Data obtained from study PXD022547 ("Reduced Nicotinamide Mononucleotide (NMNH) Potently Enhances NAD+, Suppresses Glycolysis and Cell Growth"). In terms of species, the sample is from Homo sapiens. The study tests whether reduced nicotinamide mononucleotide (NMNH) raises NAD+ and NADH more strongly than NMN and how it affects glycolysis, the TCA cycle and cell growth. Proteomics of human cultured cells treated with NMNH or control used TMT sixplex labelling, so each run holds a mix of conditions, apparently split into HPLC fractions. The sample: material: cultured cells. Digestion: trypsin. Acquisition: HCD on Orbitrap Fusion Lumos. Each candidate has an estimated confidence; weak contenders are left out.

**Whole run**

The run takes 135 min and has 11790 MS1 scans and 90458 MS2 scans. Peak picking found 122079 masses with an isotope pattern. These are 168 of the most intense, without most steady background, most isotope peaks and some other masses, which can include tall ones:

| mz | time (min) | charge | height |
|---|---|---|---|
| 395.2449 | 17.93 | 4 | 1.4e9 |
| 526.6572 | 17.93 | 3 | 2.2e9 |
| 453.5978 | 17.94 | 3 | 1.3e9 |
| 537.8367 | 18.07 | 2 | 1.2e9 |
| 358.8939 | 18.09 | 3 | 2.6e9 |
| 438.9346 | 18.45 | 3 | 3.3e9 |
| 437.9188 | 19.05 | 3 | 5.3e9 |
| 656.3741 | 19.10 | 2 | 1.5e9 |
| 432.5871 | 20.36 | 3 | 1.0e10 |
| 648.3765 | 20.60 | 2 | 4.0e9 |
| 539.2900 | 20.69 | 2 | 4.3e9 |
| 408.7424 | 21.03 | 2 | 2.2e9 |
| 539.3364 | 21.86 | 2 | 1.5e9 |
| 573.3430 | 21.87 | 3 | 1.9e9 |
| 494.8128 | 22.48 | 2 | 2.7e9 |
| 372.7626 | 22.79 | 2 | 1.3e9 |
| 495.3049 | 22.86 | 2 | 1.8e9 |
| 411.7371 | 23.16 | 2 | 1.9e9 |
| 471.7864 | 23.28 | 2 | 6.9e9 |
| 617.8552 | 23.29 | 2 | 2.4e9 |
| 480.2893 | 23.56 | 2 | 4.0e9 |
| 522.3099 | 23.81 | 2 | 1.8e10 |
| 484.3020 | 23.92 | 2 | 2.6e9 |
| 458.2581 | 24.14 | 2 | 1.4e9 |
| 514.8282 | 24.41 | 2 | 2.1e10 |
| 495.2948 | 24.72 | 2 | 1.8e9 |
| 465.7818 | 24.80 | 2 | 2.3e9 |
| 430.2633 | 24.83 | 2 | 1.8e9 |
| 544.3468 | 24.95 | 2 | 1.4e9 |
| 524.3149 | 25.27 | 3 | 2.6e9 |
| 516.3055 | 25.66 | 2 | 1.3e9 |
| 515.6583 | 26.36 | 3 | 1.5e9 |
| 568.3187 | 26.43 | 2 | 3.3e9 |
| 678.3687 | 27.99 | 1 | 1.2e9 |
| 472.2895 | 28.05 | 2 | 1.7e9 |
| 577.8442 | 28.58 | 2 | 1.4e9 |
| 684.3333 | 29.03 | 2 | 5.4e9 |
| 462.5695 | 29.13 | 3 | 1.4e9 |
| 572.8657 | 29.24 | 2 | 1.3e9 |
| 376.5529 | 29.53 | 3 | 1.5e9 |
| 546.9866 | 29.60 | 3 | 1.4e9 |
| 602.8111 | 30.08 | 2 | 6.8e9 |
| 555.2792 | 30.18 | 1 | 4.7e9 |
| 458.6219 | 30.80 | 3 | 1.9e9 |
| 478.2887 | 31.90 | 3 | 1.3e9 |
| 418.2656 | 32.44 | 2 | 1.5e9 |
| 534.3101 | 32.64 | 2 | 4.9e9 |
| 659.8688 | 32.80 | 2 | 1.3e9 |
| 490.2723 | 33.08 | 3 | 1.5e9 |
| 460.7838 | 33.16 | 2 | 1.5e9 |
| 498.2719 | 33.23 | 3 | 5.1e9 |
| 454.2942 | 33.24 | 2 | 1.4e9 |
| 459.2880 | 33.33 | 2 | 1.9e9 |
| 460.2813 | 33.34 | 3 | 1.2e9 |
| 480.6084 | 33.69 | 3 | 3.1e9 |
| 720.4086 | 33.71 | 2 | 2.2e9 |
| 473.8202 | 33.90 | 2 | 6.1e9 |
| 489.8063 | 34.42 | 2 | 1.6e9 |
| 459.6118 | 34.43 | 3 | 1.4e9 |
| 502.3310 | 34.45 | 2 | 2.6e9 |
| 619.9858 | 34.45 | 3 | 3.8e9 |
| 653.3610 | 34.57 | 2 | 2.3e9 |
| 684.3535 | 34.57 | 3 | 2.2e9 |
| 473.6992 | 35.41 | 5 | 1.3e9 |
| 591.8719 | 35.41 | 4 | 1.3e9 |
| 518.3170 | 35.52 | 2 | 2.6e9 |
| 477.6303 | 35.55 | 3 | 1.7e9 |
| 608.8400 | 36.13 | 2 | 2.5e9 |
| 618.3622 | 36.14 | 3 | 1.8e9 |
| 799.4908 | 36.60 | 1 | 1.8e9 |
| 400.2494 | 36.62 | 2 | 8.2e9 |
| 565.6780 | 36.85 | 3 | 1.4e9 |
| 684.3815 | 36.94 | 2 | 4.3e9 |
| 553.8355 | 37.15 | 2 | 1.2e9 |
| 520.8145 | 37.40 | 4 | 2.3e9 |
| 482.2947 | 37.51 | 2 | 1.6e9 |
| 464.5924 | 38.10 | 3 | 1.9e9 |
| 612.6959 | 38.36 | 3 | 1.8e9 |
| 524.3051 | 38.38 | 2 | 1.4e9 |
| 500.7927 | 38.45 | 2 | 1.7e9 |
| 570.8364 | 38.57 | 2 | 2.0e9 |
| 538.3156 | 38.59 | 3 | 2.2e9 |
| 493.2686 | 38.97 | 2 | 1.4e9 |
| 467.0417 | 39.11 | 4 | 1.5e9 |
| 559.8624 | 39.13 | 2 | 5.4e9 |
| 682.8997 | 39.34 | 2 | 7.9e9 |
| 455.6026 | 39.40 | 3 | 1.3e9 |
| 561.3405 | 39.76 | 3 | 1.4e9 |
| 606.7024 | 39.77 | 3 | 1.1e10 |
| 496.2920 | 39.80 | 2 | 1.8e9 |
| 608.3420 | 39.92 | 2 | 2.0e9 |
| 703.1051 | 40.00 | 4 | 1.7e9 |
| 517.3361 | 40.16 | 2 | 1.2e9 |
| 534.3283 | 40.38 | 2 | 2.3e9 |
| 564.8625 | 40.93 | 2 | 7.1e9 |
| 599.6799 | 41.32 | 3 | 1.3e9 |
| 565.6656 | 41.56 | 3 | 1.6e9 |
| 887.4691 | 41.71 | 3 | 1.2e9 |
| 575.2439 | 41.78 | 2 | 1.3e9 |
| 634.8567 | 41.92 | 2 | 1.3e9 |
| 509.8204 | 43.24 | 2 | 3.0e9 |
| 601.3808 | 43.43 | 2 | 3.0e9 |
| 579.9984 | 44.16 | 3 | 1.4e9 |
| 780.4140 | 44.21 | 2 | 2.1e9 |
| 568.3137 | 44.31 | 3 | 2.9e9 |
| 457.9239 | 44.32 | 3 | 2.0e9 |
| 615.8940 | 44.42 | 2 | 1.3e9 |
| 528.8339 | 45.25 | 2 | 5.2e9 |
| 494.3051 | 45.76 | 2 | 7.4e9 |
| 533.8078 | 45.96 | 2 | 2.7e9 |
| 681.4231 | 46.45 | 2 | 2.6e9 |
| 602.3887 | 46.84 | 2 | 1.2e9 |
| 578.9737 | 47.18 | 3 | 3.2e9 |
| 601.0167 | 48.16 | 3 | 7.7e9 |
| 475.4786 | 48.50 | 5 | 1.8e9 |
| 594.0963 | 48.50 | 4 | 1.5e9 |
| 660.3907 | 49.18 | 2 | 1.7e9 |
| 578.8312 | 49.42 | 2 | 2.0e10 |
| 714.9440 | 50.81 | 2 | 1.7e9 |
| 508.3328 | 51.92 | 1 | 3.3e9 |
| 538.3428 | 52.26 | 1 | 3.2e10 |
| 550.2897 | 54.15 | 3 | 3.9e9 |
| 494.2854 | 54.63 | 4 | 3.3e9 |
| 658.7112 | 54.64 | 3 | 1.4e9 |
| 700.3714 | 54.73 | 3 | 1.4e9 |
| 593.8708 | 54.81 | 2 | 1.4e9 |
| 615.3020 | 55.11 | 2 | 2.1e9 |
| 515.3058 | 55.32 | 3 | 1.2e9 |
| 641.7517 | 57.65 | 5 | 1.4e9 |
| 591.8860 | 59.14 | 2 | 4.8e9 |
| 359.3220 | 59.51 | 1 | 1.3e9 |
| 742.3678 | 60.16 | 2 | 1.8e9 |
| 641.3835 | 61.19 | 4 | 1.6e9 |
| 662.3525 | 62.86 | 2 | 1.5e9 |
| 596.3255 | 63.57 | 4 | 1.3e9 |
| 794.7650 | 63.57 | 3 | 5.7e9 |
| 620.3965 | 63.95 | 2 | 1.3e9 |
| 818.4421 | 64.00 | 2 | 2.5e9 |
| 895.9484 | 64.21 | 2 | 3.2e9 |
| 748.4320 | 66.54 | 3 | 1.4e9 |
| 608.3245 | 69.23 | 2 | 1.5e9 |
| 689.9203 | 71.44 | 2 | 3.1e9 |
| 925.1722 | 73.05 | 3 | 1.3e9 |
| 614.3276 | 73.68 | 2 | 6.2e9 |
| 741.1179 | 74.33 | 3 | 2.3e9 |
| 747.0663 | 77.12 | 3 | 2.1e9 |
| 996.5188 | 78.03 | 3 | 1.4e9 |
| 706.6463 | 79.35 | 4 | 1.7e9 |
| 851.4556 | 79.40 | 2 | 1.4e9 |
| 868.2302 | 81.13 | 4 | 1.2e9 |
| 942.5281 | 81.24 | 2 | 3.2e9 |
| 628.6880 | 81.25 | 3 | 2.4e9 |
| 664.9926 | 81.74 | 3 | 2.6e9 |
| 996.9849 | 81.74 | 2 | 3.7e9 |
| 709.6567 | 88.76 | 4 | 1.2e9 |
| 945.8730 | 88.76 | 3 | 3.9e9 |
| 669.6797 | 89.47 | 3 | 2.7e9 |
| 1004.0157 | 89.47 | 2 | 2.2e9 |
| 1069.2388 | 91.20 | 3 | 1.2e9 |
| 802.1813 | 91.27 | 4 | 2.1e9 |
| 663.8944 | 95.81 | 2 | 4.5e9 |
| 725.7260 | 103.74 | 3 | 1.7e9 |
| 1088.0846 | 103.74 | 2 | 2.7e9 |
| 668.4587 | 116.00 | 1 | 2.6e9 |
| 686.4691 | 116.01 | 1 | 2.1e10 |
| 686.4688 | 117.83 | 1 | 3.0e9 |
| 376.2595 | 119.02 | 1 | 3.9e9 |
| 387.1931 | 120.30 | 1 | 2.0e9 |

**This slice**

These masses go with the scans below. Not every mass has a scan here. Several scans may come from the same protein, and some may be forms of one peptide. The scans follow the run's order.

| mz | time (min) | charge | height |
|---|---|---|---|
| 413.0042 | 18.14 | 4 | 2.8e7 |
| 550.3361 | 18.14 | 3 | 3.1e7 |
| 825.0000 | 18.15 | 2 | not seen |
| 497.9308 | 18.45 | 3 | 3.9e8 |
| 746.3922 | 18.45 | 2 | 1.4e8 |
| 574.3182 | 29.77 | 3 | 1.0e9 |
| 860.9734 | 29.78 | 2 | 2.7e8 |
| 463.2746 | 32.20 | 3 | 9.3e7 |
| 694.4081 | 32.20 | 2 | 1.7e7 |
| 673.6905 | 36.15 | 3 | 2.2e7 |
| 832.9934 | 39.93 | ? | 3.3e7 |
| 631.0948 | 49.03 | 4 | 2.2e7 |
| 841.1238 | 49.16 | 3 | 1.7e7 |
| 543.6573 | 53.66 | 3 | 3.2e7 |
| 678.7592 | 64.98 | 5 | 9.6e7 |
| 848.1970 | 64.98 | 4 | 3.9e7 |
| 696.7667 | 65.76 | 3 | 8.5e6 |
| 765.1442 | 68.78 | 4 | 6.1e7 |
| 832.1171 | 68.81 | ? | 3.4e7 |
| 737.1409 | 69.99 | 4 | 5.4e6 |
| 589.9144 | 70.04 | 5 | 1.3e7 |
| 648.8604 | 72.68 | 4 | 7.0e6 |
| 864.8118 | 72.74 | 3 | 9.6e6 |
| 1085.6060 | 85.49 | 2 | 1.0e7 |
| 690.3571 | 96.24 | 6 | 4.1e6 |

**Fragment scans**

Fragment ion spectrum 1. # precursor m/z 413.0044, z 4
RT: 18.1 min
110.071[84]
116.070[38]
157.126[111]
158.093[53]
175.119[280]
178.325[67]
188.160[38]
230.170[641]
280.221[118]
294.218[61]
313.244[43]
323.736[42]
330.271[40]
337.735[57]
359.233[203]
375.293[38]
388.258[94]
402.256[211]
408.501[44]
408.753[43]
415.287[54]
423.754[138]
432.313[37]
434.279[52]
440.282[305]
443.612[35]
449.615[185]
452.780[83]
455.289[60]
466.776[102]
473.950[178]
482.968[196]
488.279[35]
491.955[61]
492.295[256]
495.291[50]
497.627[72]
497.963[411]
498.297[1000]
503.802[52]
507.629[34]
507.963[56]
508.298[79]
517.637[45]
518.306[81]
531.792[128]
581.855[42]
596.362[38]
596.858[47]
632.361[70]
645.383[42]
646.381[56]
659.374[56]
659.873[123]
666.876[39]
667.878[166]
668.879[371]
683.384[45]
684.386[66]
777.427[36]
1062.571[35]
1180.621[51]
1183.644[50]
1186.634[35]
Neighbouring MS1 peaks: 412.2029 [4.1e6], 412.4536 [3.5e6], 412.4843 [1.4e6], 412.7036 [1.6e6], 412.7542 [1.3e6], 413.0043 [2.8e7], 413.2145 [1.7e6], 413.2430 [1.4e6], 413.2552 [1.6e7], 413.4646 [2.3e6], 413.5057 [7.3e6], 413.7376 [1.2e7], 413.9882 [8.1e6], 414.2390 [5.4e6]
Rank 1: (+229.16)-K(+229.16)SEEGK(+229.16)QR
Probability correct: 0.99
Source protein: Golgin subfamily B member 1 (GOLGB1, Q14789)
Fragment ions: 175.12 y1 +R; 359.23 y4(2+) +GK(+229.16)Q; 423.75 y5(2+) +E; 488.28 y6(2+) +E; 1062.57 y7 +S; 531.79 y7(2+); 294.22 b1(2+) +(+229.16)-K(+229.16); 337.74 b2(2+) +S; 402.26 b3(2+) +E; 466.78 b4(2+) +E; 495.29 b5(2+) +G; 449.62 b6(3+) +K(+229.16); 492.30 b7(3+) +Q; 158.09 y1-NH3; 408.50 p-H2O(4+); 230.17 intact tag; 408.75 p-H2O(4+)+i

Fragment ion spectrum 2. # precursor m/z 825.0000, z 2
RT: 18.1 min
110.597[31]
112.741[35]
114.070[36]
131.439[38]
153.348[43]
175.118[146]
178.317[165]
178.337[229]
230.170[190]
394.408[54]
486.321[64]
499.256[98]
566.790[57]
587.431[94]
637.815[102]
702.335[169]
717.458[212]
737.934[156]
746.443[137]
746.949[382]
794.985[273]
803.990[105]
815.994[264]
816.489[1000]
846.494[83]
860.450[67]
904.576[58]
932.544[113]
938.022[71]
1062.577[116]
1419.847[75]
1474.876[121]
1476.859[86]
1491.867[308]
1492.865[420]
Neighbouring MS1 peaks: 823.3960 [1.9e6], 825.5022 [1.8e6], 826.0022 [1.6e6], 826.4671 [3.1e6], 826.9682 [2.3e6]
Rank 1: (+229.16)-K(+229.16)SEEGK(+229.16)QR
Probability correct: 0.95
Source protein: Golgin subfamily B member 1 (GOLGB1, Q14789)
Fragment ions: 175.12 y1 +R; 717.46 y4 +GK(+229.16)Q; 846.49 y5 +E; 1062.58 y7 +SE; 587.43 b1 +(+229.16)-K(+229.16); 932.54 b4 +SEE; 1474.88 b7 +GK(+229.16)Q; 737.93 b7(2+); 815.99 p-H2O(2+); 816.49 p-NH3(2+); 486.32 int K(+229.16)Q; 230.17 intact tag

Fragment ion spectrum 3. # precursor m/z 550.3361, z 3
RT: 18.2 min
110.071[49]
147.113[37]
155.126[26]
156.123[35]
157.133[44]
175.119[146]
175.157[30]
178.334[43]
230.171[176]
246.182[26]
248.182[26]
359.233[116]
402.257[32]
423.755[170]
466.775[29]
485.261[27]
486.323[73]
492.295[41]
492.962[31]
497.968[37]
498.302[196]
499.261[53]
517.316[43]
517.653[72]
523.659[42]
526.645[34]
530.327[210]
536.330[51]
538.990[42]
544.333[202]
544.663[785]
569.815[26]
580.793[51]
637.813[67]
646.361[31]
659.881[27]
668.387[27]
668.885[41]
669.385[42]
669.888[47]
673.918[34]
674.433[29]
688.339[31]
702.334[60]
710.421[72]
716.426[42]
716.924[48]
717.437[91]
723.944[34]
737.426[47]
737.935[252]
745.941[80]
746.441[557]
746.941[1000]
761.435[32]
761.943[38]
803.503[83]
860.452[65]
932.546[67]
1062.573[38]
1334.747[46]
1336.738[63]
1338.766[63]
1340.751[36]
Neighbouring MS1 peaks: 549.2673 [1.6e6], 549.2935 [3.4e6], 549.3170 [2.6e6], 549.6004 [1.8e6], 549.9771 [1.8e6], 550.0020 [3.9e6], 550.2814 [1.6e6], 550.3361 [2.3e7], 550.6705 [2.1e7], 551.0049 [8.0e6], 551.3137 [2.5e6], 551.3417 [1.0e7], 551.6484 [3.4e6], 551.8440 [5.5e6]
Same neutral mass as scan 2, at another charge and at about the same time. The peaks in common include scan 2's b4, b7(2+), y1 and y7.
Rank 1: (+229.16)-K(+229.16)SEEGK(+229.16)QR
Probability correct: 0.99
Source protein: Golgin subfamily B member 1 (GOLGB1, Q14789)
Fragment ions: 175.12 y1 +R; 359.23 y4(2+) +GK(+229.16)Q; 423.76 y5(2+) +E; 1062.57 y7 +SE; 803.50 b3 +(+229.16)-K(+229.16)SE; 402.26 b3(2+); 932.55 b4 +E; 466.78 b4(2+); 673.92 b6(2+) +GK(+229.16); 737.94 b7(2+) +Q; 544.33 p-H2O(3+); 544.66 p-NH3(3+); 230.17 intact tag

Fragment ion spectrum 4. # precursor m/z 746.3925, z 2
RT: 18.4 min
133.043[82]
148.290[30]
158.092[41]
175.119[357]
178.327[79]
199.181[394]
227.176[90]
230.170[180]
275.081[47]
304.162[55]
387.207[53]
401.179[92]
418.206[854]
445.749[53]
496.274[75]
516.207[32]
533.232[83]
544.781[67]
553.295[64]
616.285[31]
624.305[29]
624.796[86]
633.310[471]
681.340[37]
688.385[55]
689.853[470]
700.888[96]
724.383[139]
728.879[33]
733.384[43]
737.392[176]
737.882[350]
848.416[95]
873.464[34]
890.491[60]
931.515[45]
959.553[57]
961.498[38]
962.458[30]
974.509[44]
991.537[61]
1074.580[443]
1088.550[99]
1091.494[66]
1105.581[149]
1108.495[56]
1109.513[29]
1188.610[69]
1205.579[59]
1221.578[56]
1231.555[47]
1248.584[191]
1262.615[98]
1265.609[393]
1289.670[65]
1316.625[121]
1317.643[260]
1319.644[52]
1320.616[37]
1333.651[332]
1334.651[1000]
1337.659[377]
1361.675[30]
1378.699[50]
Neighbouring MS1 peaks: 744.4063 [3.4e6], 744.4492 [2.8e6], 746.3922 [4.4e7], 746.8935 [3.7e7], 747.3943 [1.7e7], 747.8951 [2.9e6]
Rank 1: IIC(+57.02)NTK(+229.16)DNER
Probability correct: 0.99
Source protein: Thioredoxin reductase 1, cytoplasmic (TXNRD1, Q16881)
Fragment ions: 175.12 y1 +R; 304.16 y2 +E; 418.21 y3 +N; 533.23 y4 +D; 890.49 y5 +K(+229.16); 445.75 y5(2+); 991.54 y6 +T; 496.27 y6(2+); 1105.58 y7 +N; 553.30 y7(2+); 1265.61 y8 +C(+57.02); 633.31 y8(2+); 1378.70 y9 +I; 689.85 y9(2+); 227.18 b2 +II; 387.21 b3 +C(+57.02); 959.55 b6 +NTK(+229.16); 1074.58 b7 +D; 158.09 y1-NH3; 401.18 y3-NH3; 516.21 y4-NH3; 873.46 y5-NH3; 974.51 y6-NH3; 1088.55 y7-NH3; 544.78 y7-NH3(2+); 1248.58 y8-NH3; 624.31 y8-H2O(2+); 624.80 y8-NH3(2+); 1361.68 y9-NH3; 681.34 y9-NH3(2+); 199.18 a2; 737.39 p-H2O(2+); 737.88 p-NH3(2+); 275.08 int C(+57.02)N; 688.39 int NTK(+229.16)D; 733.38 int C(+57.02)NTK(+229.16); 133.04 Imm-C(cam); 230.17 intact tag

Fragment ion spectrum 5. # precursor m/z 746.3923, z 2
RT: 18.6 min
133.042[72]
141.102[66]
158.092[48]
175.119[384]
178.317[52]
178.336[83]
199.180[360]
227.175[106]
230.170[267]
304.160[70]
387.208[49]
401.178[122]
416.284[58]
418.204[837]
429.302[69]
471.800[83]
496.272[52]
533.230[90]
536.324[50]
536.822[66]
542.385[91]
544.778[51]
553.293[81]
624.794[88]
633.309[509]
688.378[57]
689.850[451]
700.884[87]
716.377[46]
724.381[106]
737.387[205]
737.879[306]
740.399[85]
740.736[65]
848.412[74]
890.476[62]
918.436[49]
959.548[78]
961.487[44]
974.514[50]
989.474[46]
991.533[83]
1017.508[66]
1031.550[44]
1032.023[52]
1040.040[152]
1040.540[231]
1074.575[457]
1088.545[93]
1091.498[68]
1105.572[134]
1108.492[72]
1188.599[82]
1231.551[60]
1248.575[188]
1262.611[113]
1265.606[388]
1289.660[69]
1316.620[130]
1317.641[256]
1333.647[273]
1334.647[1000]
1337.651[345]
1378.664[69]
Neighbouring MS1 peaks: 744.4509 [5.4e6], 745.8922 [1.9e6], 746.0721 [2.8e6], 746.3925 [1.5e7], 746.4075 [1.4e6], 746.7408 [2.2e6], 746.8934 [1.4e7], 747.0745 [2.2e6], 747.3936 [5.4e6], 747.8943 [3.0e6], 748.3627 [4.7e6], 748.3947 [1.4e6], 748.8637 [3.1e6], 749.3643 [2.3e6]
Same precursor as scan 4 and at about the same time. Recurring here: scan 4's y5, y6, y6(2+), y7, y7(2+), y8, y8(2+) and y9(2+).
Rank 1: IIC(+57.02)NTK(+229.16)DNER
Probability correct: 0.99
Source protein: Thioredoxin reductase 1, cytoplasmic (TXNRD1, Q16881)
Fragment ions: 175.12 y1 +R; 304.16 y2 +E; 418.20 y3 +N; 533.23 y4 +D; 890.48 y5 +K(+229.16); 991.53 y6 +T; 496.27 y6(2+); 1105.57 y7 +N; 553.29 y7(2+); 1265.61 y8 +C(+57.02); 633.31 y8(2+); 689.85 y9(2+) +I; 227.18 b2 +II; 387.21 b3 +C(+57.02); 959.55 b6 +NTK(+229.16); 1074.58 b7 +D; 1317.64 b9 +NE; 158.09 y1-NH3; 401.18 y3-NH3; 974.51 y6-NH3; 1088.55 y7-NH3; 544.78 y7-NH3(2+); 1248.58 y8-NH3; 624.79 y8-NH3(2+); 199.18 a2; 1289.66 a9; 737.39 p-H2O(2+); 737.88 p-NH3(2+); 688.38 int NTK(+229.16)D; 716.38 int K(+229.16)DNE; 133.04 Imm-C(cam); 230.17 intact tag

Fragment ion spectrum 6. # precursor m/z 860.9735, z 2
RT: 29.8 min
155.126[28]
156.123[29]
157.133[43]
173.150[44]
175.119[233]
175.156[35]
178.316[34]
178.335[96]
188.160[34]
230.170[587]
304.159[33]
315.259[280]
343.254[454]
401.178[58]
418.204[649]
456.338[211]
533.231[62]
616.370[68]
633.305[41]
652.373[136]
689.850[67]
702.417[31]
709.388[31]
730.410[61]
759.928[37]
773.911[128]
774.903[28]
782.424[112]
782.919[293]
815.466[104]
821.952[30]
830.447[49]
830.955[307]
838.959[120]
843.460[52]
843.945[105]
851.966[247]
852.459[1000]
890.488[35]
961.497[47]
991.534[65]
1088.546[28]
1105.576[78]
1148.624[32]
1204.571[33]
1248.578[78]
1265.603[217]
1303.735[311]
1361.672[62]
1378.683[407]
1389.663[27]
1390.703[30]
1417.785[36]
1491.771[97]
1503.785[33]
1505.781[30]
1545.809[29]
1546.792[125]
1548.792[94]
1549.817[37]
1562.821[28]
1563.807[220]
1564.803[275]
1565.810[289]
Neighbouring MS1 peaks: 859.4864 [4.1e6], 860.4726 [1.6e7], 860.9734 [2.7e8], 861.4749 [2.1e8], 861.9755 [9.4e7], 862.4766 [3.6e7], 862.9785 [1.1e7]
Compared with scan 4, this peptide measures about 229.16 Da heavier. Shared peaks include that scan's y4, y5, y6, y7, y8, y8(2+), y9 and y9(2+). Shifted by that mass: scan 4's b2 to 456.34, b3 to 616.37, b7 to 1303.74.
Rank 1: (+229.16)-IIC(+57.02)NTK(+229.16)DNER
Probability correct: 0.99
Source protein: Thioredoxin reductase 1, cytoplasmic (TXNRD1, Q16881)
Fragment ions: 175.12 y1 +R; 304.16 y2 +E; 418.20 y3 +N; 533.23 y4 +D; 890.49 y5 +K(+229.16); 991.53 y6 +T; 1105.58 y7 +N; 1265.60 y8 +C(+57.02); 633.31 y8(2+); 1378.68 y9 +I; 689.85 y9(2+); 343.25 b1 +(+229.16)-I; 456.34 b2 +I; 616.37 b3 +C(+57.02); 730.41 b4 +N; 1303.74 b7 +TK(+229.16)D; 652.37 b7(2+); 1417.79 b8 +N; 709.39 b8(2+); 773.91 b9(2+) +E; 401.18 y3-NH3; 1088.55 y7-NH3; 1248.58 y8-NH3; 1361.67 y9-NH3; 315.26 a1; 702.42 a4; 851.97 p-H2O(2+); 852.46 p-NH3(2+); 230.17 intact tag

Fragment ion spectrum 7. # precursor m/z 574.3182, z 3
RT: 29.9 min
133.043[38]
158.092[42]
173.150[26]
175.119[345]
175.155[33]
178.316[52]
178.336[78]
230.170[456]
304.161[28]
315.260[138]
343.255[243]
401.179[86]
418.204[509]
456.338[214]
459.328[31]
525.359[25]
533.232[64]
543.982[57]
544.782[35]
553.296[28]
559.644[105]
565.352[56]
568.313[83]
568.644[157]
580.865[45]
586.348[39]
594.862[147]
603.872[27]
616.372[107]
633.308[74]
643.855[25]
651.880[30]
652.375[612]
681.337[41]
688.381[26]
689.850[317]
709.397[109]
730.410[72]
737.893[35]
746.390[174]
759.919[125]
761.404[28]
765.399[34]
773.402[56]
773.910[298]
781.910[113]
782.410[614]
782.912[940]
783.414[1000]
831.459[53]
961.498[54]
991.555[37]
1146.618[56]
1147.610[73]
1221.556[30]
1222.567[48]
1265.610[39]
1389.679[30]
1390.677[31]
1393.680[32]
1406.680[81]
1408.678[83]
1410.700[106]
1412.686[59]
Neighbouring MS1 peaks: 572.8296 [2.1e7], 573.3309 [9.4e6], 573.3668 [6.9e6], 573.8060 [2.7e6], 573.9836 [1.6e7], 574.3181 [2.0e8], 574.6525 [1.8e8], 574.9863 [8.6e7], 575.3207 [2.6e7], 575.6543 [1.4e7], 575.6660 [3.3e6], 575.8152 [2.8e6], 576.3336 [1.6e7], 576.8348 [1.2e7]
Same neutral mass as scan 6, in a different charge state and at about the same time. Recurring here: scan 6's b8(2+), y1, y2, y3, y4, y8, y8(2+) and y9(2+).
Rank 1: (+229.16)-IIC(+57.02)NTK(+229.16)DNER
Probability correct: 0.99
Source protein: Thioredoxin reductase 1, cytoplasmic (TXNRD1, Q16881)
Fragment ions: 175.12 y1 +R; 304.16 y2 +E; 418.20 y3 +N; 533.23 y4 +D; 553.30 y7(2+) +NTK(+229.16); 1265.61 y8 +C(+57.02); 633.31 y8(2+); 689.85 y9(2+) +I; 343.26 b1 +(+229.16)-I; 456.34 b2 +I; 616.37 b3 +C(+57.02); 730.41 b4 +N; 831.46 b5 +T; 594.86 b6(2+) +K(+229.16); 652.38 b7(2+) +D; 709.40 b8(2+) +N; 158.09 y1-NH3; 401.18 y3-NH3; 544.78 y7-NH3(2+); 681.34 y9-NH3(2+); 586.35 b6-NH3(2+); 765.40 b9-NH3(2+); 315.26 a1; 568.31 p-H2O(3+); 568.64 p-NH3(3+); 688.38 int NTK(+229.16)D; 133.04 Imm-C(cam); 230.17 intact tag

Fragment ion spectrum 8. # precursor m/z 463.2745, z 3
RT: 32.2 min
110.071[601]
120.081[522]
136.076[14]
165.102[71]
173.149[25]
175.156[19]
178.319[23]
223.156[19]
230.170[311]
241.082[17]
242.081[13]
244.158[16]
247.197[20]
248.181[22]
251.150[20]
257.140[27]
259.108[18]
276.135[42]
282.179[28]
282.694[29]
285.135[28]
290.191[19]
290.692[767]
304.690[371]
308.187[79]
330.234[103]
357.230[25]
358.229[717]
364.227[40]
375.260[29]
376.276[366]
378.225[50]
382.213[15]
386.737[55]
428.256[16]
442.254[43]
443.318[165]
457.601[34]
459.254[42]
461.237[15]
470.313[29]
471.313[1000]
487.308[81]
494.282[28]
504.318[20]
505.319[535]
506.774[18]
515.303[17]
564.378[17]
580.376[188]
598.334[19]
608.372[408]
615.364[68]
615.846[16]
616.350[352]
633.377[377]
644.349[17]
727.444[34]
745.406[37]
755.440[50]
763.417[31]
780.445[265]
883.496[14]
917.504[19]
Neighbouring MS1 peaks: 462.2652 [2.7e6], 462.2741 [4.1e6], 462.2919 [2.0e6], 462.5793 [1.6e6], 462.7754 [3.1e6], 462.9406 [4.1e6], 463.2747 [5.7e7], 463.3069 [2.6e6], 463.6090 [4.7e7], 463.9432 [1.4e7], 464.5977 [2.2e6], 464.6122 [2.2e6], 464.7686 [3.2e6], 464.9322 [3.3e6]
Rank 1: (+229.16)-QLHFQEK(+229.16)
Probability correct: 0.99
Source protein: SEC23-interacting protein (SEC23IP, Q9Y6Y8)
Fragment ions: 376.28 y1 +K(+229.16); 505.32 y2 +E; 633.38 y3 +Q; 780.45 y4 +F; 917.50 y5 +H; 459.25 y5(2+); 358.23 b1 +(+229.16)-Q; 471.31 b2 +L; 608.37 b3 +H; 304.69 b3(2+); 755.44 b4 +F; 378.23 b4(2+); 883.50 b5 +Q; 442.25 b5(2+); 506.77 b6(2+) +E; 487.31 y2-H2O; 244.16 y2-H2O(2+); 615.36 y3-H2O; 616.35 y3-NH3; 308.19 y3-H2O(2+); 763.42 y4-NH3; 382.21 y4-NH3(2+); 330.23 a1; 443.32 a2; 580.38 a3; 727.44 a4; 457.60 p-NH3(3+); 223.16 int LH-CO; 251.15 int LH; 257.14 int HF-CO; 276.14 int FQ; 285.14 int HF; 110.07 Imm-H; 120.08 Imm-F; 230.17 intact tag

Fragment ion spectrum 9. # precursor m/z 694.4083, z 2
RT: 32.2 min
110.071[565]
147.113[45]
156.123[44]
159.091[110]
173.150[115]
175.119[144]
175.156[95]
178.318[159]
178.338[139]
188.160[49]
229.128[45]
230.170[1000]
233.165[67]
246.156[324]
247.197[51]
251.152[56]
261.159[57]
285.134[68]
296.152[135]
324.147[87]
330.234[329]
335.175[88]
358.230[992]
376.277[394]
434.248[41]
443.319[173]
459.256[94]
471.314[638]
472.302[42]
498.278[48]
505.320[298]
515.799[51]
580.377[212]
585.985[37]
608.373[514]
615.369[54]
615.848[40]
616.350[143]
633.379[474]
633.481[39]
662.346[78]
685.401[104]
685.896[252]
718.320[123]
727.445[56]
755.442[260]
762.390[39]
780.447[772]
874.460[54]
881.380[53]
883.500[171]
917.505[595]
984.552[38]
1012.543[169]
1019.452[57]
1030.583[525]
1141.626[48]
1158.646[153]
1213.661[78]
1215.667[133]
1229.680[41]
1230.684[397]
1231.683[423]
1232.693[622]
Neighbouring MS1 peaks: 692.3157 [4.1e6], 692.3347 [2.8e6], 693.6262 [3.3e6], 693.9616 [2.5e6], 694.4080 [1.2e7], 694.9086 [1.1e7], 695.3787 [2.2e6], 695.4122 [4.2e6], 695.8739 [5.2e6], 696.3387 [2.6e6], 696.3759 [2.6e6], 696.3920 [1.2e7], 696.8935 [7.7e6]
Same neutral mass as scan 8, in a different charge state and at about the same time. Shared peaks include scan 8's b4, b5, y1, y2, y3, y4, y5 and y5(2+).
Rank 1: (+229.16)-QLHFQEK(+229.16)
Probability correct: 0.99
Source protein: SEC23-interacting protein (SEC23IP, Q9Y6Y8)
Fragment ions: 376.28 y1 +K(+229.16); 505.32 y2 +E; 633.38 y3 +Q; 780.45 y4 +F; 917.51 y5 +H; 459.26 y5(2+); 1030.58 y6 +L; 515.80 y6(2+); 358.23 b1 +(+229.16)-Q; 471.31 b2 +L; 608.37 b3 +H; 755.44 b4 +F; 883.50 b5 +Q; 1012.54 b6 +E; 615.37 y3-H2O; 616.35 y3-NH3; 330.23 a1; 443.32 a2; 580.38 a3; 727.45 a4; 984.55 a6; 685.40 p-H2O(2+); 685.90 p-NH3(2+); 251.15 int LH; 285.13 int HF; 110.07 Imm-H; 230.17 intact tag

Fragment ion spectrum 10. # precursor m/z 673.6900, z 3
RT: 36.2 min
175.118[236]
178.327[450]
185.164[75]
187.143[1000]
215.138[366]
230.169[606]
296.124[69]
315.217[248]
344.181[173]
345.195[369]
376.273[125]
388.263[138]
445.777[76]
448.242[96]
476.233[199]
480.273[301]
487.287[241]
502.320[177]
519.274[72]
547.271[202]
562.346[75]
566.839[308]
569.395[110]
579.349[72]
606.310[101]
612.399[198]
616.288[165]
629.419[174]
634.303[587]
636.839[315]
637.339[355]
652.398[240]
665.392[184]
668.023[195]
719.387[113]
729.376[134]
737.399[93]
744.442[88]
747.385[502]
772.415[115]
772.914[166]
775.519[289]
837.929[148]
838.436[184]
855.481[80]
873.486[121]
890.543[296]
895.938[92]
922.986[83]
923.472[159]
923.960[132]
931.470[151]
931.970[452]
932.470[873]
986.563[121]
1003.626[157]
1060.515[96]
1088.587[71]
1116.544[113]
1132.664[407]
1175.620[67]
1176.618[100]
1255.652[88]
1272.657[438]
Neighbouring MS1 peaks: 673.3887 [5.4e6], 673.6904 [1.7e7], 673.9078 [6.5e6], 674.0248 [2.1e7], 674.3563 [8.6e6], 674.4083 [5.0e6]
Rank 1: (+229.16)-DMASLPSESNEPK(+229.16)R
Probability correct: 0.99
Source protein: SEC23-interacting protein (SEC23IP, Q9Y6Y8)
Fragment ions: 175.12 y1 +R; 629.42 y3 +PK(+229.16); 315.22 y3(2+); 480.27 y6(2+) +SNE; 1088.59 y7 +E; 1175.62 y8 +S; 1272.66 y9 +P; 636.84 y9(2+); 772.42 y12(2+) +ASL; 837.93 y13(2+) +M; 345.20 b1 +(+229.16)-D; 476.23 b2 +M; 547.27 b3 +A; 634.30 b4 +S; 747.39 b5 +L; 931.47 b7 +PS; 1060.52 b8 +E; 922.99 b13(2+); 612.40 y3-NH3; 855.48 y5-NH3; 1255.65 y9-NH3; 616.29 b4-H2O; 729.38 b5-H2O; 448.24 a2; 519.27 a3; 606.31 a4; 719.39 a5; 668.02 p-NH3(3+); 230.17 intact tag; 637.34 y9(2+)+i; 772.91 y12(2+)+i; 838.44 y13(2+)+i

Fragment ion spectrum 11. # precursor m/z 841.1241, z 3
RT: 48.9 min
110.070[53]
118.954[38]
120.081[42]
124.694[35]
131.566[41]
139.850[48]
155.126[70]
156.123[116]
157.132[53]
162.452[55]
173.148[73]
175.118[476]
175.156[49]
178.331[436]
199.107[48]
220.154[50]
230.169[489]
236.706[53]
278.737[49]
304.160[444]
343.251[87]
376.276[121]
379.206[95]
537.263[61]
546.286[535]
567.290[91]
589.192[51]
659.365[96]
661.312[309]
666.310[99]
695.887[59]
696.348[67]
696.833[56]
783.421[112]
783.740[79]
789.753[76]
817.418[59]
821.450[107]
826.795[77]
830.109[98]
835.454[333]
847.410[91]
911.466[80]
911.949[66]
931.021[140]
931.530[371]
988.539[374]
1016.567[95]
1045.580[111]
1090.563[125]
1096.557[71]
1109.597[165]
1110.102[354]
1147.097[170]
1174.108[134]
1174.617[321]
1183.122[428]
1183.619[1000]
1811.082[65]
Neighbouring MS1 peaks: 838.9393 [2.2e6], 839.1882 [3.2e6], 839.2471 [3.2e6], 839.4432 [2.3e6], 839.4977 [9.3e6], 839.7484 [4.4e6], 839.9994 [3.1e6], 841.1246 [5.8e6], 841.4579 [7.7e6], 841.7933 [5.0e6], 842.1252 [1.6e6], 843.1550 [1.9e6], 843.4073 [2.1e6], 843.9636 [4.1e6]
Rank 1: (+229.16)-LK(+229.16)ETAEEEK(+229.16)DDLEER
Probability correct: 0.90
Source protein: Golgin subfamily B member 1 (GOLGB1, Q14789)
Fragment ions: 175.12 y1 +R; 304.16 y2 +E; 546.29 y4 +LE; 661.31 y5 +D; 696.35 y9(2+); 343.25 b1 +(+229.16)-L; 931.02 b10(2+); 988.54 b11(2+) +D; 1109.60 b13(2+) +LE; 1174.11 b14(2+) +E; 835.45 p-NH3(3+); 230.17 intact tag; 1110.10 b13(2+)+i; 1174.62 b14(2+)+i

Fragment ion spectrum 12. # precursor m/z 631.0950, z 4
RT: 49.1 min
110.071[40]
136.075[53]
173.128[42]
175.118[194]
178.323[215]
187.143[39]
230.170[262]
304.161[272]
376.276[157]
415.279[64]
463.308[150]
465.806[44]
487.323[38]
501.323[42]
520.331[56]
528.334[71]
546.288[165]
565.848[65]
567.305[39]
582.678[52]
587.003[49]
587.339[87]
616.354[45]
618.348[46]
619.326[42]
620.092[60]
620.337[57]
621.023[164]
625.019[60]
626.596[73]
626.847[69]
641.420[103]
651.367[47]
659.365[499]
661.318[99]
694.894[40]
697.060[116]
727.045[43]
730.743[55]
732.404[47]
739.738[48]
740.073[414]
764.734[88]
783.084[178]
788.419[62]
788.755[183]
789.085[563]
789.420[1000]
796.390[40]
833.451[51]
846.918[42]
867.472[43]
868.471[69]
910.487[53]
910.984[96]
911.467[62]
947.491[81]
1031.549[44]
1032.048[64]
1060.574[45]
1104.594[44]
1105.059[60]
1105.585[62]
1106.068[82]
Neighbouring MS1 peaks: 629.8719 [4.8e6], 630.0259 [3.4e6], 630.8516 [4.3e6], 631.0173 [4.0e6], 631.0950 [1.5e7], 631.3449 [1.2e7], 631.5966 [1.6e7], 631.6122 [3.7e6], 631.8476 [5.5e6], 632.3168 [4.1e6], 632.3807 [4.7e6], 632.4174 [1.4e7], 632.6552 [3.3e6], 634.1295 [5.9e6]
Same neutral mass as scan 11, in a different charge state and at about the same time. The peaks in common include scan 11's y1, y2, y4 and y5.
Rank 1: (+229.16)-LK(+229.16)ETAEEEK(+229.16)DDLEER
Probability correct: 0.99
Source protein: Golgin subfamily B member 1 (GOLGB1, Q14789)
Fragment ions: 175.12 y1 +R; 304.16 y2 +E; 546.29 y4 +LE; 661.32 y5 +D; 567.31 y7(2+) +K(+229.16)D; 796.39 y11(2+); 846.92 y12(2+) +T; 727.05 y14(3+) +K(+229.16)E; 415.28 b3(2+) +(+229.16)-LK(+229.16)E; 465.81 b4(2+) +T; 501.32 b5(2+) +A; 565.85 b6(2+) +E; 694.89 b8(2+) +EE; 582.68 b9(3+) +K(+229.16); 621.02 b10(3+) +D; 659.37 b11(3+) +D; 697.06 b12(3+) +L; 740.07 b13(3+) +E; 783.08 b14(3+) +E; 626.60 p-H2O(4+); 626.85 p-NH3(4+); 616.35 int EEK(+229.16); 230.17 intact tag

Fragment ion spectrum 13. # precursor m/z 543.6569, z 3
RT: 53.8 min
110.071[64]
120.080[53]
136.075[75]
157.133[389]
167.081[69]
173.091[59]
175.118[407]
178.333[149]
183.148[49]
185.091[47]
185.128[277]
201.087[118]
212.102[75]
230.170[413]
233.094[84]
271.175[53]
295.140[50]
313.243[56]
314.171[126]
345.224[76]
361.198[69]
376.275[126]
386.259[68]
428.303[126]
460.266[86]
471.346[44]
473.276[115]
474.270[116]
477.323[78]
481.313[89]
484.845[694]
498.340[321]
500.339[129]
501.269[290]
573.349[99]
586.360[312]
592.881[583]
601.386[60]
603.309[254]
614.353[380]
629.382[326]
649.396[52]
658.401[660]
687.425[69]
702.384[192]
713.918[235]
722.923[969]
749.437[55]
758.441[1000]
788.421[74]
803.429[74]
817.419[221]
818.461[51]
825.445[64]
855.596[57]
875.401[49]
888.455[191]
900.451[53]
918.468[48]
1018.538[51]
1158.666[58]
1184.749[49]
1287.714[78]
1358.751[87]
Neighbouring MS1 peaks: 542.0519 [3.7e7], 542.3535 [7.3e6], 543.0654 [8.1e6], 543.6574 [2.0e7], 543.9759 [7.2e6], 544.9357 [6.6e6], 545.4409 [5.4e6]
Rank 1: IAEMTDIK(+229.16)PILR
Probability correct: 0.99
Source protein: Presequence protease, mitochondrial (PITRM1, Q5JRX3)
Fragment ions: 175.12 y1 +R; 498.34 y4 +PIL; 855.60 y5 +K(+229.16); 428.30 y5(2+); 484.85 y6(2+) +I; 1184.75 y8 +TD; 592.88 y8(2+); 658.40 y9(2+) +M; 722.92 y10(2+) +E; 758.44 y11(2+) +A; 185.13 b2 +IA; 314.17 b3 +E; 271.18 y2-NH3; 481.31 y4-NH3; 649.40 y9-H2O(2+); 713.92 y10-H2O(2+); 749.44 y11-H2O(2+); 157.13 a2; 173.09 int AE-CO; 201.09 int AE; 233.09 int MT; 471.35 int IK(+229.16); 687.43 int TDIK(+229.16); 230.17 intact tag

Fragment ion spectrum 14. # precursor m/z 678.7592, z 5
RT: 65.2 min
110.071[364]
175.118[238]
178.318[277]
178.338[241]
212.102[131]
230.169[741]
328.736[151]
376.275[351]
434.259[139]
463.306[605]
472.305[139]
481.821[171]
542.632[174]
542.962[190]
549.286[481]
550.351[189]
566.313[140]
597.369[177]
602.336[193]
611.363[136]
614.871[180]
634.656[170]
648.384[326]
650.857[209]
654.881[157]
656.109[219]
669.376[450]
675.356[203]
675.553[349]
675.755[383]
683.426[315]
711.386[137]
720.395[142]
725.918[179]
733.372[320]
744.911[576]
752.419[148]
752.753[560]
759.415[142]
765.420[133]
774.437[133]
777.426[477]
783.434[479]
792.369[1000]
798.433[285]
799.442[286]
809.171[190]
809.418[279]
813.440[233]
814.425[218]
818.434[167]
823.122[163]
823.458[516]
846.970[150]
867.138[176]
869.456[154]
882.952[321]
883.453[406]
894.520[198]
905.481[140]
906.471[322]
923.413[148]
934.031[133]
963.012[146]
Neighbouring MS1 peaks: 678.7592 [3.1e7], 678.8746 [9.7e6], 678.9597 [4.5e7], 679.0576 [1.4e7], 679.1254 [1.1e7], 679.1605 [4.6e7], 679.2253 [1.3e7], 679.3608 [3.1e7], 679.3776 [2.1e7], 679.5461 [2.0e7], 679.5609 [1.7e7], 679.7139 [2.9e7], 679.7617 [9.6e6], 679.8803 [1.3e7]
Rank 1: (+229.16)-GFDQDMANK(+229.16)IGEHMEEHGIK(+229.16)FIR
Probability correct: 0.99
Source protein: Thioredoxin reductase 1, cytoplasmic (TXNRD1, Q16881)
Fragment ions: 175.12 y1 +R; 481.82 y6(2+); 550.35 y7(2+) +H; 614.87 y8(2+) +E; 744.91 y10(2+) +ME; 813.44 y11(2+) +H; 542.63 y11(3+); 906.47 y13(2+) +GE; 963.01 y14(2+) +I; 799.44 y16(3+) +NK(+229.16); 823.12 y17(3+) +A; 434.26 b2 +(+229.16)-GF; 549.29 b3 +D; 792.37 b5 +QD; 923.41 b6 +M; 733.37 b9(2+) +ANK(+229.16); 818.43 b11(2+) +IG; 882.95 b12(2+) +E; 634.66 b13(3+) +H; 869.46 y12-NH3(2+); 809.42 b11-H2O(2+); 675.36 p-NH3(5+); 110.07 Imm-H; 230.17 intact tag; 542.96 y11(3+)+i; 675.55 p-NH3(5+)+i; 675.76 p-NH3(5+)+2i; 883.45 b12(2+)+i

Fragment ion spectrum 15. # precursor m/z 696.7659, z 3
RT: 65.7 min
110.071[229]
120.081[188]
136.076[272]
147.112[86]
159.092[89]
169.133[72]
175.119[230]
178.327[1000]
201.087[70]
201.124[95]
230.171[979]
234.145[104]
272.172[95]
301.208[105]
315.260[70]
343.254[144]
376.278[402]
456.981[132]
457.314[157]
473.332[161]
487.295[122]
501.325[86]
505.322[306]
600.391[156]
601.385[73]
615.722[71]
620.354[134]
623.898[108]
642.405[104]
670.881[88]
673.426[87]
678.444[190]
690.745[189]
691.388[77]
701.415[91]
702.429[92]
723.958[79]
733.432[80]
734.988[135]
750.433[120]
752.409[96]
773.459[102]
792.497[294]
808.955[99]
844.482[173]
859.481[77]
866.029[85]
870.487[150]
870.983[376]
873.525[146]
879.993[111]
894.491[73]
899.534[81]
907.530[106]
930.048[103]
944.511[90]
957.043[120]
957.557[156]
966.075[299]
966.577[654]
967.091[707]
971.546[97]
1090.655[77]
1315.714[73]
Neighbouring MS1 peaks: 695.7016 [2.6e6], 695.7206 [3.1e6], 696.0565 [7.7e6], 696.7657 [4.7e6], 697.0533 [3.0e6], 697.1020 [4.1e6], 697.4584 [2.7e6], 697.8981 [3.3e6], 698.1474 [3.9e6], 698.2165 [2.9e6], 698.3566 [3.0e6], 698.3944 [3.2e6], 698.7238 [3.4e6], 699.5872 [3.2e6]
Rank 1: (+229.16)-IGLETVGVK(+229.16)IN(+0.98)EK(+229.16)
Probability correct: 0.99
Source protein: Thioredoxin reductase 1, cytoplasmic (TXNRD1, Q16881)
Fragment ions: 376.28 y1 +K(+229.16); 505.32 y2 +E; 620.35 y3 +N(+0.98); 733.43 y4 +I; 623.90 y7(2+) +GVK(+229.16); 673.43 y8(2+) +V; 723.96 y9(2+) +T; 873.53 y12(2+) +GLE; 343.25 b1 +(+229.16)-I; 642.41 b4 +GLE; 899.53 b7 +TVG; 678.44 b9(2+) +VK(+229.16); 734.99 b10(2+) +I; 792.50 b11(2+) +N(+0.98); 315.26 a1; 230.17 intact tag

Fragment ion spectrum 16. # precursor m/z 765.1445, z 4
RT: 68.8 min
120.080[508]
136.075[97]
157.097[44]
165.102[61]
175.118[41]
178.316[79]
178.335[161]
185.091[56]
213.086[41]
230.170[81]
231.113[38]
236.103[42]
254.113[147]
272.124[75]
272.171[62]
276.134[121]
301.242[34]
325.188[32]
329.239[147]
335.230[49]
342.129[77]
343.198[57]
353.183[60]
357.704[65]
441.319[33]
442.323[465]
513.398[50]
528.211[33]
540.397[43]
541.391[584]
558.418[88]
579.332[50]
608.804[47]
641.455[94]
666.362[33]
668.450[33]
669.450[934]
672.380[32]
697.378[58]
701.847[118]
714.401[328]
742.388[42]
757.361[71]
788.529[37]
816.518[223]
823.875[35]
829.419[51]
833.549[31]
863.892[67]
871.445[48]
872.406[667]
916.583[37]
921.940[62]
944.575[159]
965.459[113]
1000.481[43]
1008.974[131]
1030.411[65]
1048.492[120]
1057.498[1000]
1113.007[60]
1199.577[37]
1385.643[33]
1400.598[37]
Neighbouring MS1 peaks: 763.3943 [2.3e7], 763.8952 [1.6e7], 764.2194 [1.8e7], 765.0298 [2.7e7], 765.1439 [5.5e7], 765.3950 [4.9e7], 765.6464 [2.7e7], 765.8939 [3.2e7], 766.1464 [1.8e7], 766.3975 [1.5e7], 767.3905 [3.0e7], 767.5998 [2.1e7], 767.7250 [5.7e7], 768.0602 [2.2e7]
Rank 1: (+229.16)-VIVQFQPSSVPDEWGTTQDGQTRPR
Probability correct: 0.99
Source protein: SEC23-interacting protein (SEC23IP, Q9Y6Y8)
Fragment ions: 175.12 y1 +R; 272.17 y2 +P; 714.40 y6; 357.70 y6(2+); 608.80 y11(2+); 701.85 y12(2+) +W; 823.88 y14(2+) +DE; 872.41 y15(2+) +P; 921.94 y16(2+) +V; 965.46 y17(2+) +S; 1008.97 y18(2+) +S; 1057.50 y19(2+) +P; 329.24 b1 +(+229.16)-V; 442.32 b2 +I; 541.39 b3 +V; 669.45 b4 +Q; 816.52 b5 +F; 944.58 b6 +Q; 697.38 y6-NH3; 1199.58 y11-NH3; 1385.64 y12-NH3; 757.36 y13-H2O(2+); 863.89 y15-NH3(2+); 1048.49 y19-H2O(2+); 1113.01 y20-NH3(2+); 301.24 a1; 513.40 a3; 641.46 a4; 916.58 a6; 157.10 int PS-CO; 185.09 int PS; 213.09 int PD; 254.11 int PSS-H2O; 272.12 int PSS; 276.13 int QF; 342.13 int PDE; 528.21 int PDEW; 120.08 Imm-F; 230.17 intact tag

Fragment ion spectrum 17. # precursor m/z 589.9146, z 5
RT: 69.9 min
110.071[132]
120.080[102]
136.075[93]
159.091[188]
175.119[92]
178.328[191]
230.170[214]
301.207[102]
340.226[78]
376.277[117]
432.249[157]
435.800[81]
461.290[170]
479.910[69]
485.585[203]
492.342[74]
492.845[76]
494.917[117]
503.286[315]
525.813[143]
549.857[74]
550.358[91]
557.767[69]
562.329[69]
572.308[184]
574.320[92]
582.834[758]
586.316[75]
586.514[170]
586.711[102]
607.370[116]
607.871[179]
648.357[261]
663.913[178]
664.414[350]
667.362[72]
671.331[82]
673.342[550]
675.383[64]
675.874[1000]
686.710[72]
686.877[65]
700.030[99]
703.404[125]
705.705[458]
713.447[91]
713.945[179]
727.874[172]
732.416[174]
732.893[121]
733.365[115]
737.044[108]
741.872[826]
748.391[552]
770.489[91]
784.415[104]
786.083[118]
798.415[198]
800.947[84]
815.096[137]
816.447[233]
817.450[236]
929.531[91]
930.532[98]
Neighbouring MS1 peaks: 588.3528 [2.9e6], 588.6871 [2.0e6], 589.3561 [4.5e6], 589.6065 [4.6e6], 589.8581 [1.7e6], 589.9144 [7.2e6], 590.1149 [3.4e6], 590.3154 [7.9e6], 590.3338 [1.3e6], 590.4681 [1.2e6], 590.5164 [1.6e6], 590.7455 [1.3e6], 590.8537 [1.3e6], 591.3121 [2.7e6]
Rank 1: (+229.16)-AMASLQNERDHLWNELEK(+229.16)FR
Probability correct: 0.99
Source protein: Golgin subfamily B member 1 (GOLGB1, Q14789)
Fragment ions: 175.12 y1 +R; 340.23 y3(2+) +K(+229.16)F; 461.29 y5(2+) +LE; 525.81 y6(2+) +E; 582.83 y7(2+) +N; 675.87 y8(2+) +W; 732.42 y9(2+) +L; 800.95 y10(2+) +H; 705.71 y14(3+); 748.39 y15(3+) +Q; 786.08 y16(3+) +L; 815.10 y17(3+) +S; 301.21 b1 +(+229.16)-A; 432.25 b2 +M; 503.29 b3 +A; 703.40 b5 +SL; 673.34 b10(2+); 741.87 b11(2+) +H; 494.92 b11(3+); 798.42 b12(2+) +L; 574.32 y7-NH3(2+); 667.36 y8-NH3(2+); 572.31 b4-H2O; 733.37 b11-NH3(2+); 586.32 p-H2O(5+); 586.51 p-NH3(5+); 110.07 Imm-H; 120.08 Imm-F; 159.09 Imm-W; 230.17 intact tag; 586.71 p-NH3(5+)+i

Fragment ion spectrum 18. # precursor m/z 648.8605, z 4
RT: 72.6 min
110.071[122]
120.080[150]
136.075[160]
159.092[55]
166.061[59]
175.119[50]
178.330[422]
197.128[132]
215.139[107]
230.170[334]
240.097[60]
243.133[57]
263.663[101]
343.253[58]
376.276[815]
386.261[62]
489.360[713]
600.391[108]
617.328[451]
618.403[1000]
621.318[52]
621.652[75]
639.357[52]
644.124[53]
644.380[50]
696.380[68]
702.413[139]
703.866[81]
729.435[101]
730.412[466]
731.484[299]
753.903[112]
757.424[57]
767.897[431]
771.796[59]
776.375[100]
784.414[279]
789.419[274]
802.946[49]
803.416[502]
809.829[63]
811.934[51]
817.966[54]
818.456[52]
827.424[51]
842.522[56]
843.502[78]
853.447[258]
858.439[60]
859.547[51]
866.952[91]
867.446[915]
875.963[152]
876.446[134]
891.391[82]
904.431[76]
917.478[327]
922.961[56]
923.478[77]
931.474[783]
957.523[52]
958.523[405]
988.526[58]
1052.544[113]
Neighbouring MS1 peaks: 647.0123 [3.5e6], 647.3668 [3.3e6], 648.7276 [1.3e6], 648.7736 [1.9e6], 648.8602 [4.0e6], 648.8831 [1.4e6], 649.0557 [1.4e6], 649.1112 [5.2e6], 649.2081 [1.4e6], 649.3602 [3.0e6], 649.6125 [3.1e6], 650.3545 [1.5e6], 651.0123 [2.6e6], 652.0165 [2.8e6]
Rank 1: (+229.16)-LGC(+57.02)GLLDYREQAQQIELK(+229.16)
Probability correct: 0.99
Source protein: Presequence protease, mitochondrial (PITRM1, Q5JRX3)
Fragment ions: 376.28 y1 +K(+229.16); 489.36 y2 +L; 618.40 y3 +E; 731.48 y4 +I; 859.55 y5 +Q; 343.25 b1 +(+229.16)-L; 617.33 b4 +GC(+57.02)G; 730.41 b5 +L; 843.50 b6 +L; 958.52 b7 +D; 703.87 b10(2+) +YRE; 767.90 b11(2+) +Q; 803.42 b12(2+) +A; 867.45 b13(2+) +Q; 931.47 b14(2+) +Q; 1052.54 b16(2+) +IE; 600.39 y3-H2O; 842.52 y5-NH3; 866.95 y12-NH3(2+); 858.44 b13-H2O(2+); 922.96 b14-NH3(2+); 702.41 a5; 215.14 int IE-CO; 243.13 int IE; 136.08 Imm-Y; 230.17 intact tag

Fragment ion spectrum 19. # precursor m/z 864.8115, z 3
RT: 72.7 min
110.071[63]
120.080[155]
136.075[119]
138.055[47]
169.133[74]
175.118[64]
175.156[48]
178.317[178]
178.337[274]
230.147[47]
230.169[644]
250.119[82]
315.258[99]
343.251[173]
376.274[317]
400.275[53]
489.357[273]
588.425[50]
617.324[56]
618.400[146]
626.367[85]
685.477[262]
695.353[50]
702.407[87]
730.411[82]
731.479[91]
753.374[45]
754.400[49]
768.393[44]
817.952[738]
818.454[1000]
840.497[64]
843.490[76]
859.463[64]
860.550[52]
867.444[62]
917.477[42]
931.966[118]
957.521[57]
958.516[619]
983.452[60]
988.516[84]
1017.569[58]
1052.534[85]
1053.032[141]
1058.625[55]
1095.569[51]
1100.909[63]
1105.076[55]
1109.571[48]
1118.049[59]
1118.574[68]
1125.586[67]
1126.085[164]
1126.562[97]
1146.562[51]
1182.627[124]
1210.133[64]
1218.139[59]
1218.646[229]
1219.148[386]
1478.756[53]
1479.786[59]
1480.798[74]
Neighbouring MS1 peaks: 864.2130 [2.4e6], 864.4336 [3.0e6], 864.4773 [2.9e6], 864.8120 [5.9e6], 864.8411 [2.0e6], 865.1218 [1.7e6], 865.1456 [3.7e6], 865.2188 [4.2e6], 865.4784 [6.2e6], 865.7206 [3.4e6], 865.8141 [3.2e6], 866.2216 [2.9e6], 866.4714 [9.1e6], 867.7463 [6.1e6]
The same neutral mass as scan 18, in a different charge state and at about the same time. Recurring here: that scan's b6, b7, b13(2+), b16(2+), y1, y2, y3 and y4.
Rank 1: (+229.16)-LGC(+57.02)GLLDYREQAQQIELK(+229.16)
Probability correct: 0.99
Source protein: Presequence protease, mitochondrial (PITRM1, Q5JRX3)
Fragment ions: 376.27 y1 +K(+229.16); 489.36 y2 +L; 618.40 y3 +E; 731.48 y4 +I; 1058.63 y7 +AQQ; 817.95 y11(2+); 1125.59 y17(2+); 343.25 b1 +(+229.16)-L; 400.28 b2 +G; 617.32 b4 +C(+57.02)G; 730.41 b5 +L; 843.49 b6 +L; 958.52 b7 +D; 867.44 b13(2+); 1052.53 b16(2+) +QIE; 695.35 b10-NH3(2+); 315.26 a1; 136.08 Imm-Y; 230.17 intact tag; 818.45 y11(2+)+i; 1053.03 b16(2+)+i; 1126.09 y17(2+)+i

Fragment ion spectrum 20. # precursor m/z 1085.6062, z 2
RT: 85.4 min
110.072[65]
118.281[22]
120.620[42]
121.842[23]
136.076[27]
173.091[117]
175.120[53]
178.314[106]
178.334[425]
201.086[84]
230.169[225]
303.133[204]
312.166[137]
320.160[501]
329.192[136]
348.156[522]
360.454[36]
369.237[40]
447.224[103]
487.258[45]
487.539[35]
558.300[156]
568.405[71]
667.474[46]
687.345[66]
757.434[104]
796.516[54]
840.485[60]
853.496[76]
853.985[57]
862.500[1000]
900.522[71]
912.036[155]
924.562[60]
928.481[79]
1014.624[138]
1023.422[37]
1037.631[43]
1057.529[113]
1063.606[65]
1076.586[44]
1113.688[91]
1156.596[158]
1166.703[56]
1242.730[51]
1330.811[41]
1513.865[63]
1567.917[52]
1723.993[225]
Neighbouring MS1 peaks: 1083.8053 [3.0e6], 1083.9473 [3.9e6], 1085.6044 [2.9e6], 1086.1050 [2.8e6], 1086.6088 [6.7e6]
Rank 1: (+229.16)-QFVPIK(+72.02)VEQIEAGTPGR
Probability correct: 0.75
Alternative assignments: something unlisted 0.25
Source protein: Thioredoxin reductase 1, cytoplasmic (TXNRD1, Q16881), if the peptide is right
Fragment ions: 175.12 y1 +R; 329.19 y3 +PG; 487.26 y5 +GT; 558.30 y6 +A; 687.35 y7 +E; 928.48 y9 +QI; 1057.53 y10 +E; 1156.60 y11 +V; 1014.62 b6; 1113.69 b7 +V; 1242.73 b8 +E; 312.17 y3-NH3; 1076.59 p-H2O(2+); 230.17 intact tag

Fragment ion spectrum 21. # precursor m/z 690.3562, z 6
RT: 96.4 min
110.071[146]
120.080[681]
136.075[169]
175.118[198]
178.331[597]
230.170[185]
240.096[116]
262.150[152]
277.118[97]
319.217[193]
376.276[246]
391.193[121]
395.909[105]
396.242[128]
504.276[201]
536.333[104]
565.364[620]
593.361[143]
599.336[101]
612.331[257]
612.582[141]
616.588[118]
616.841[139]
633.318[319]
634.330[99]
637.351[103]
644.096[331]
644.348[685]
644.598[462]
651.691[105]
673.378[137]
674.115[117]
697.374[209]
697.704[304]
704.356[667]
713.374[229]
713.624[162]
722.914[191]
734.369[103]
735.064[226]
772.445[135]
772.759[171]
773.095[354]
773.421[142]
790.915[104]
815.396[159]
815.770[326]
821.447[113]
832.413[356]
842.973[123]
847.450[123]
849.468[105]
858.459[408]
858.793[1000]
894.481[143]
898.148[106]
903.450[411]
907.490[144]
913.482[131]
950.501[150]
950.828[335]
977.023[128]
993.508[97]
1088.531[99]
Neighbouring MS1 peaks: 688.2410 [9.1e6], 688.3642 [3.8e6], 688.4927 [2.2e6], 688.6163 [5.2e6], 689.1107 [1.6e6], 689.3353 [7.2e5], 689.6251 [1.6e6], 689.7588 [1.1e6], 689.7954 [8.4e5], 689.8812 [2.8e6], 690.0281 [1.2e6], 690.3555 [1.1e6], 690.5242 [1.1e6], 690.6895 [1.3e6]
Rank 1: (+229.16)-K(+229.16)LSFHNLQEEMHHLLEQFEQAGQAQAELESR isolated at M+1
Probability correct: 0.98
Source protein: Golgin subfamily B member 1 (GOLGB1, Q14789)
Fragment ions: 175.12 y1 +R; 262.15 y2 +S; 391.19 y3 +E; 504.28 y4 +L; 633.32 y5 +E; 704.36 y6 +A; 832.41 y7 +Q; 903.45 y8 +A; 1088.53 y10 +GQ; 536.33 b5(2+); 593.36 b6(2+) +N; 395.91 b6(3+); 842.97 b10(2+); 977.02 b12(2+) +MH; 697.37 b13(3+) +H; 735.06 b14(3+) +L; 772.76 b15(3+) +L; 815.77 b16(3+) +E; 858.46 b17(3+) +Q; 907.49 b18(3+) +F; 950.50 b19(3+) +E; 815.40 y7-NH3; 110.07 Imm-H; 120.08 Imm-F; 230.17 intact tag; 396.24 b6(3+)+i; 697.70 b13(3+)+i; 773.10 b15(3+)+i; 858.79 b17(3+)+i; 950.83 b19(3+)+i

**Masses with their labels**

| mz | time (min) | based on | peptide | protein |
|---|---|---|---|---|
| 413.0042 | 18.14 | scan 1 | (+229.16)-K(+229.16)SEEGK(+229.16)QR | GOLGB1 |
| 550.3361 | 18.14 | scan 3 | (+229.16)-K(+229.16)SEEGK(+229.16)QR | GOLGB1 |
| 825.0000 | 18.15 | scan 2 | (+229.16)-K(+229.16)SEEGK(+229.16)QR | GOLGB1 |
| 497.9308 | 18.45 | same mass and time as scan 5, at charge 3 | IIC(+57.02)NTK(+229.16)DNER | TXNRD1 |
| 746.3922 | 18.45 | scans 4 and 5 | IIC(+57.02)NTK(+229.16)DNER | TXNRD1 |
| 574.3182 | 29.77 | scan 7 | (+229.16)-IIC(+57.02)NTK(+229.16)DNER | TXNRD1 |
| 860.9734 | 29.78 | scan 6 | (+229.16)-IIC(+57.02)NTK(+229.16)DNER | TXNRD1 |
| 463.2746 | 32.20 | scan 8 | (+229.16)-QLHFQEK(+229.16) | SEC23IP |
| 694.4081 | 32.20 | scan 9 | (+229.16)-QLHFQEK(+229.16) | SEC23IP |
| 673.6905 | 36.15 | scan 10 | (+229.16)-DMASLPSESNEPK(+229.16)R | SEC23IP |
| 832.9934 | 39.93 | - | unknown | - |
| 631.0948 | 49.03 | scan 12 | (+229.16)-LK(+229.16)ETAEEEK(+229.16)DDLEER | GOLGB1 |
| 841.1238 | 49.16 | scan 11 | (+229.16)-LK(+229.16)ETAEEEK(+229.16)DDLEER | GOLGB1 |
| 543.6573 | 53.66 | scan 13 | IAEMTDIK(+229.16)PILR | PITRM1 |
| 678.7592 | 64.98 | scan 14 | (+229.16)-GFDQDMANK(+229.16)IGEHMEEHGIK(+229.16)FIR | TXNRD1 |
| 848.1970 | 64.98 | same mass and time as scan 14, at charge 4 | (+229.16)-GFDQDMANK(+229.16)IGEHMEEHGIK(+229.16)FIR | TXNRD1 |
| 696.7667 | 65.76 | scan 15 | (+229.16)-IGLETVGVK(+229.16)IN(+0.98)EK(+229.16) | TXNRD1 |
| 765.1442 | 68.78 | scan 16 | (+229.16)-VIVQFQPSSVPDEWGTTQDGQTRPR | SEC23IP |
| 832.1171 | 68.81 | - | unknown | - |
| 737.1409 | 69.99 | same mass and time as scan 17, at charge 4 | (+229.16)-AMASLQNERDHLWNELEK(+229.16)FR | GOLGB1 |
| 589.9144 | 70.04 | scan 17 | (+229.16)-AMASLQNERDHLWNELEK(+229.16)FR | GOLGB1 |
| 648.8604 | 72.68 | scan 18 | (+229.16)-LGC(+57.02)GLLDYREQAQQIELK(+229.16) | PITRM1 |
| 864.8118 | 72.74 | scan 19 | (+229.16)-LGC(+57.02)GLLDYREQAQQIELK(+229.16) | PITRM1 |
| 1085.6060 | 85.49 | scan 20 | (+229.16)-QFVPIK(+72.02)VEQIEAGTPGR (uncertain) | TXNRD1, if the peptide is right |
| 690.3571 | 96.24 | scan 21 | (+229.16)-K(+229.16)LSFHNLQEEMHHLLEQFEQAGQAQAELESR isolated at M+1 | GOLGB1 |

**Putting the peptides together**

- Scans 1, 2, 3, 11, 12, 17 and 21: 4 peptides of Golgin subfamily B member 1 (GOLGB1, Q14789). These scans cover residues 332-362, 1911-1925 and 2837-2864 of its 3259 residues.
- Scans 4, 5, 6, 7, 14 and 15: 3 peptides of Thioredoxin reductase 1, cytoplasmic (TXNRD1, Q16881). These scans cover residues 377-399, 450-462 and 575-584 of its 649 residues. Scan 20 may belong here too.
- Scans 8, 9, 10 and 16: 3 peptides of SEC23-interacting protein (SEC23IP, Q9Y6Y8). These scans cover residues 398-422, 617-623 and 734-747 of its 1000 residues.
- Scans 13, 18 and 19: 2 peptides of Presequence protease, mitochondrial (PITRM1, Q5JRX3). These scans cover residues 625-642 and 752-763 of its 1037 residues.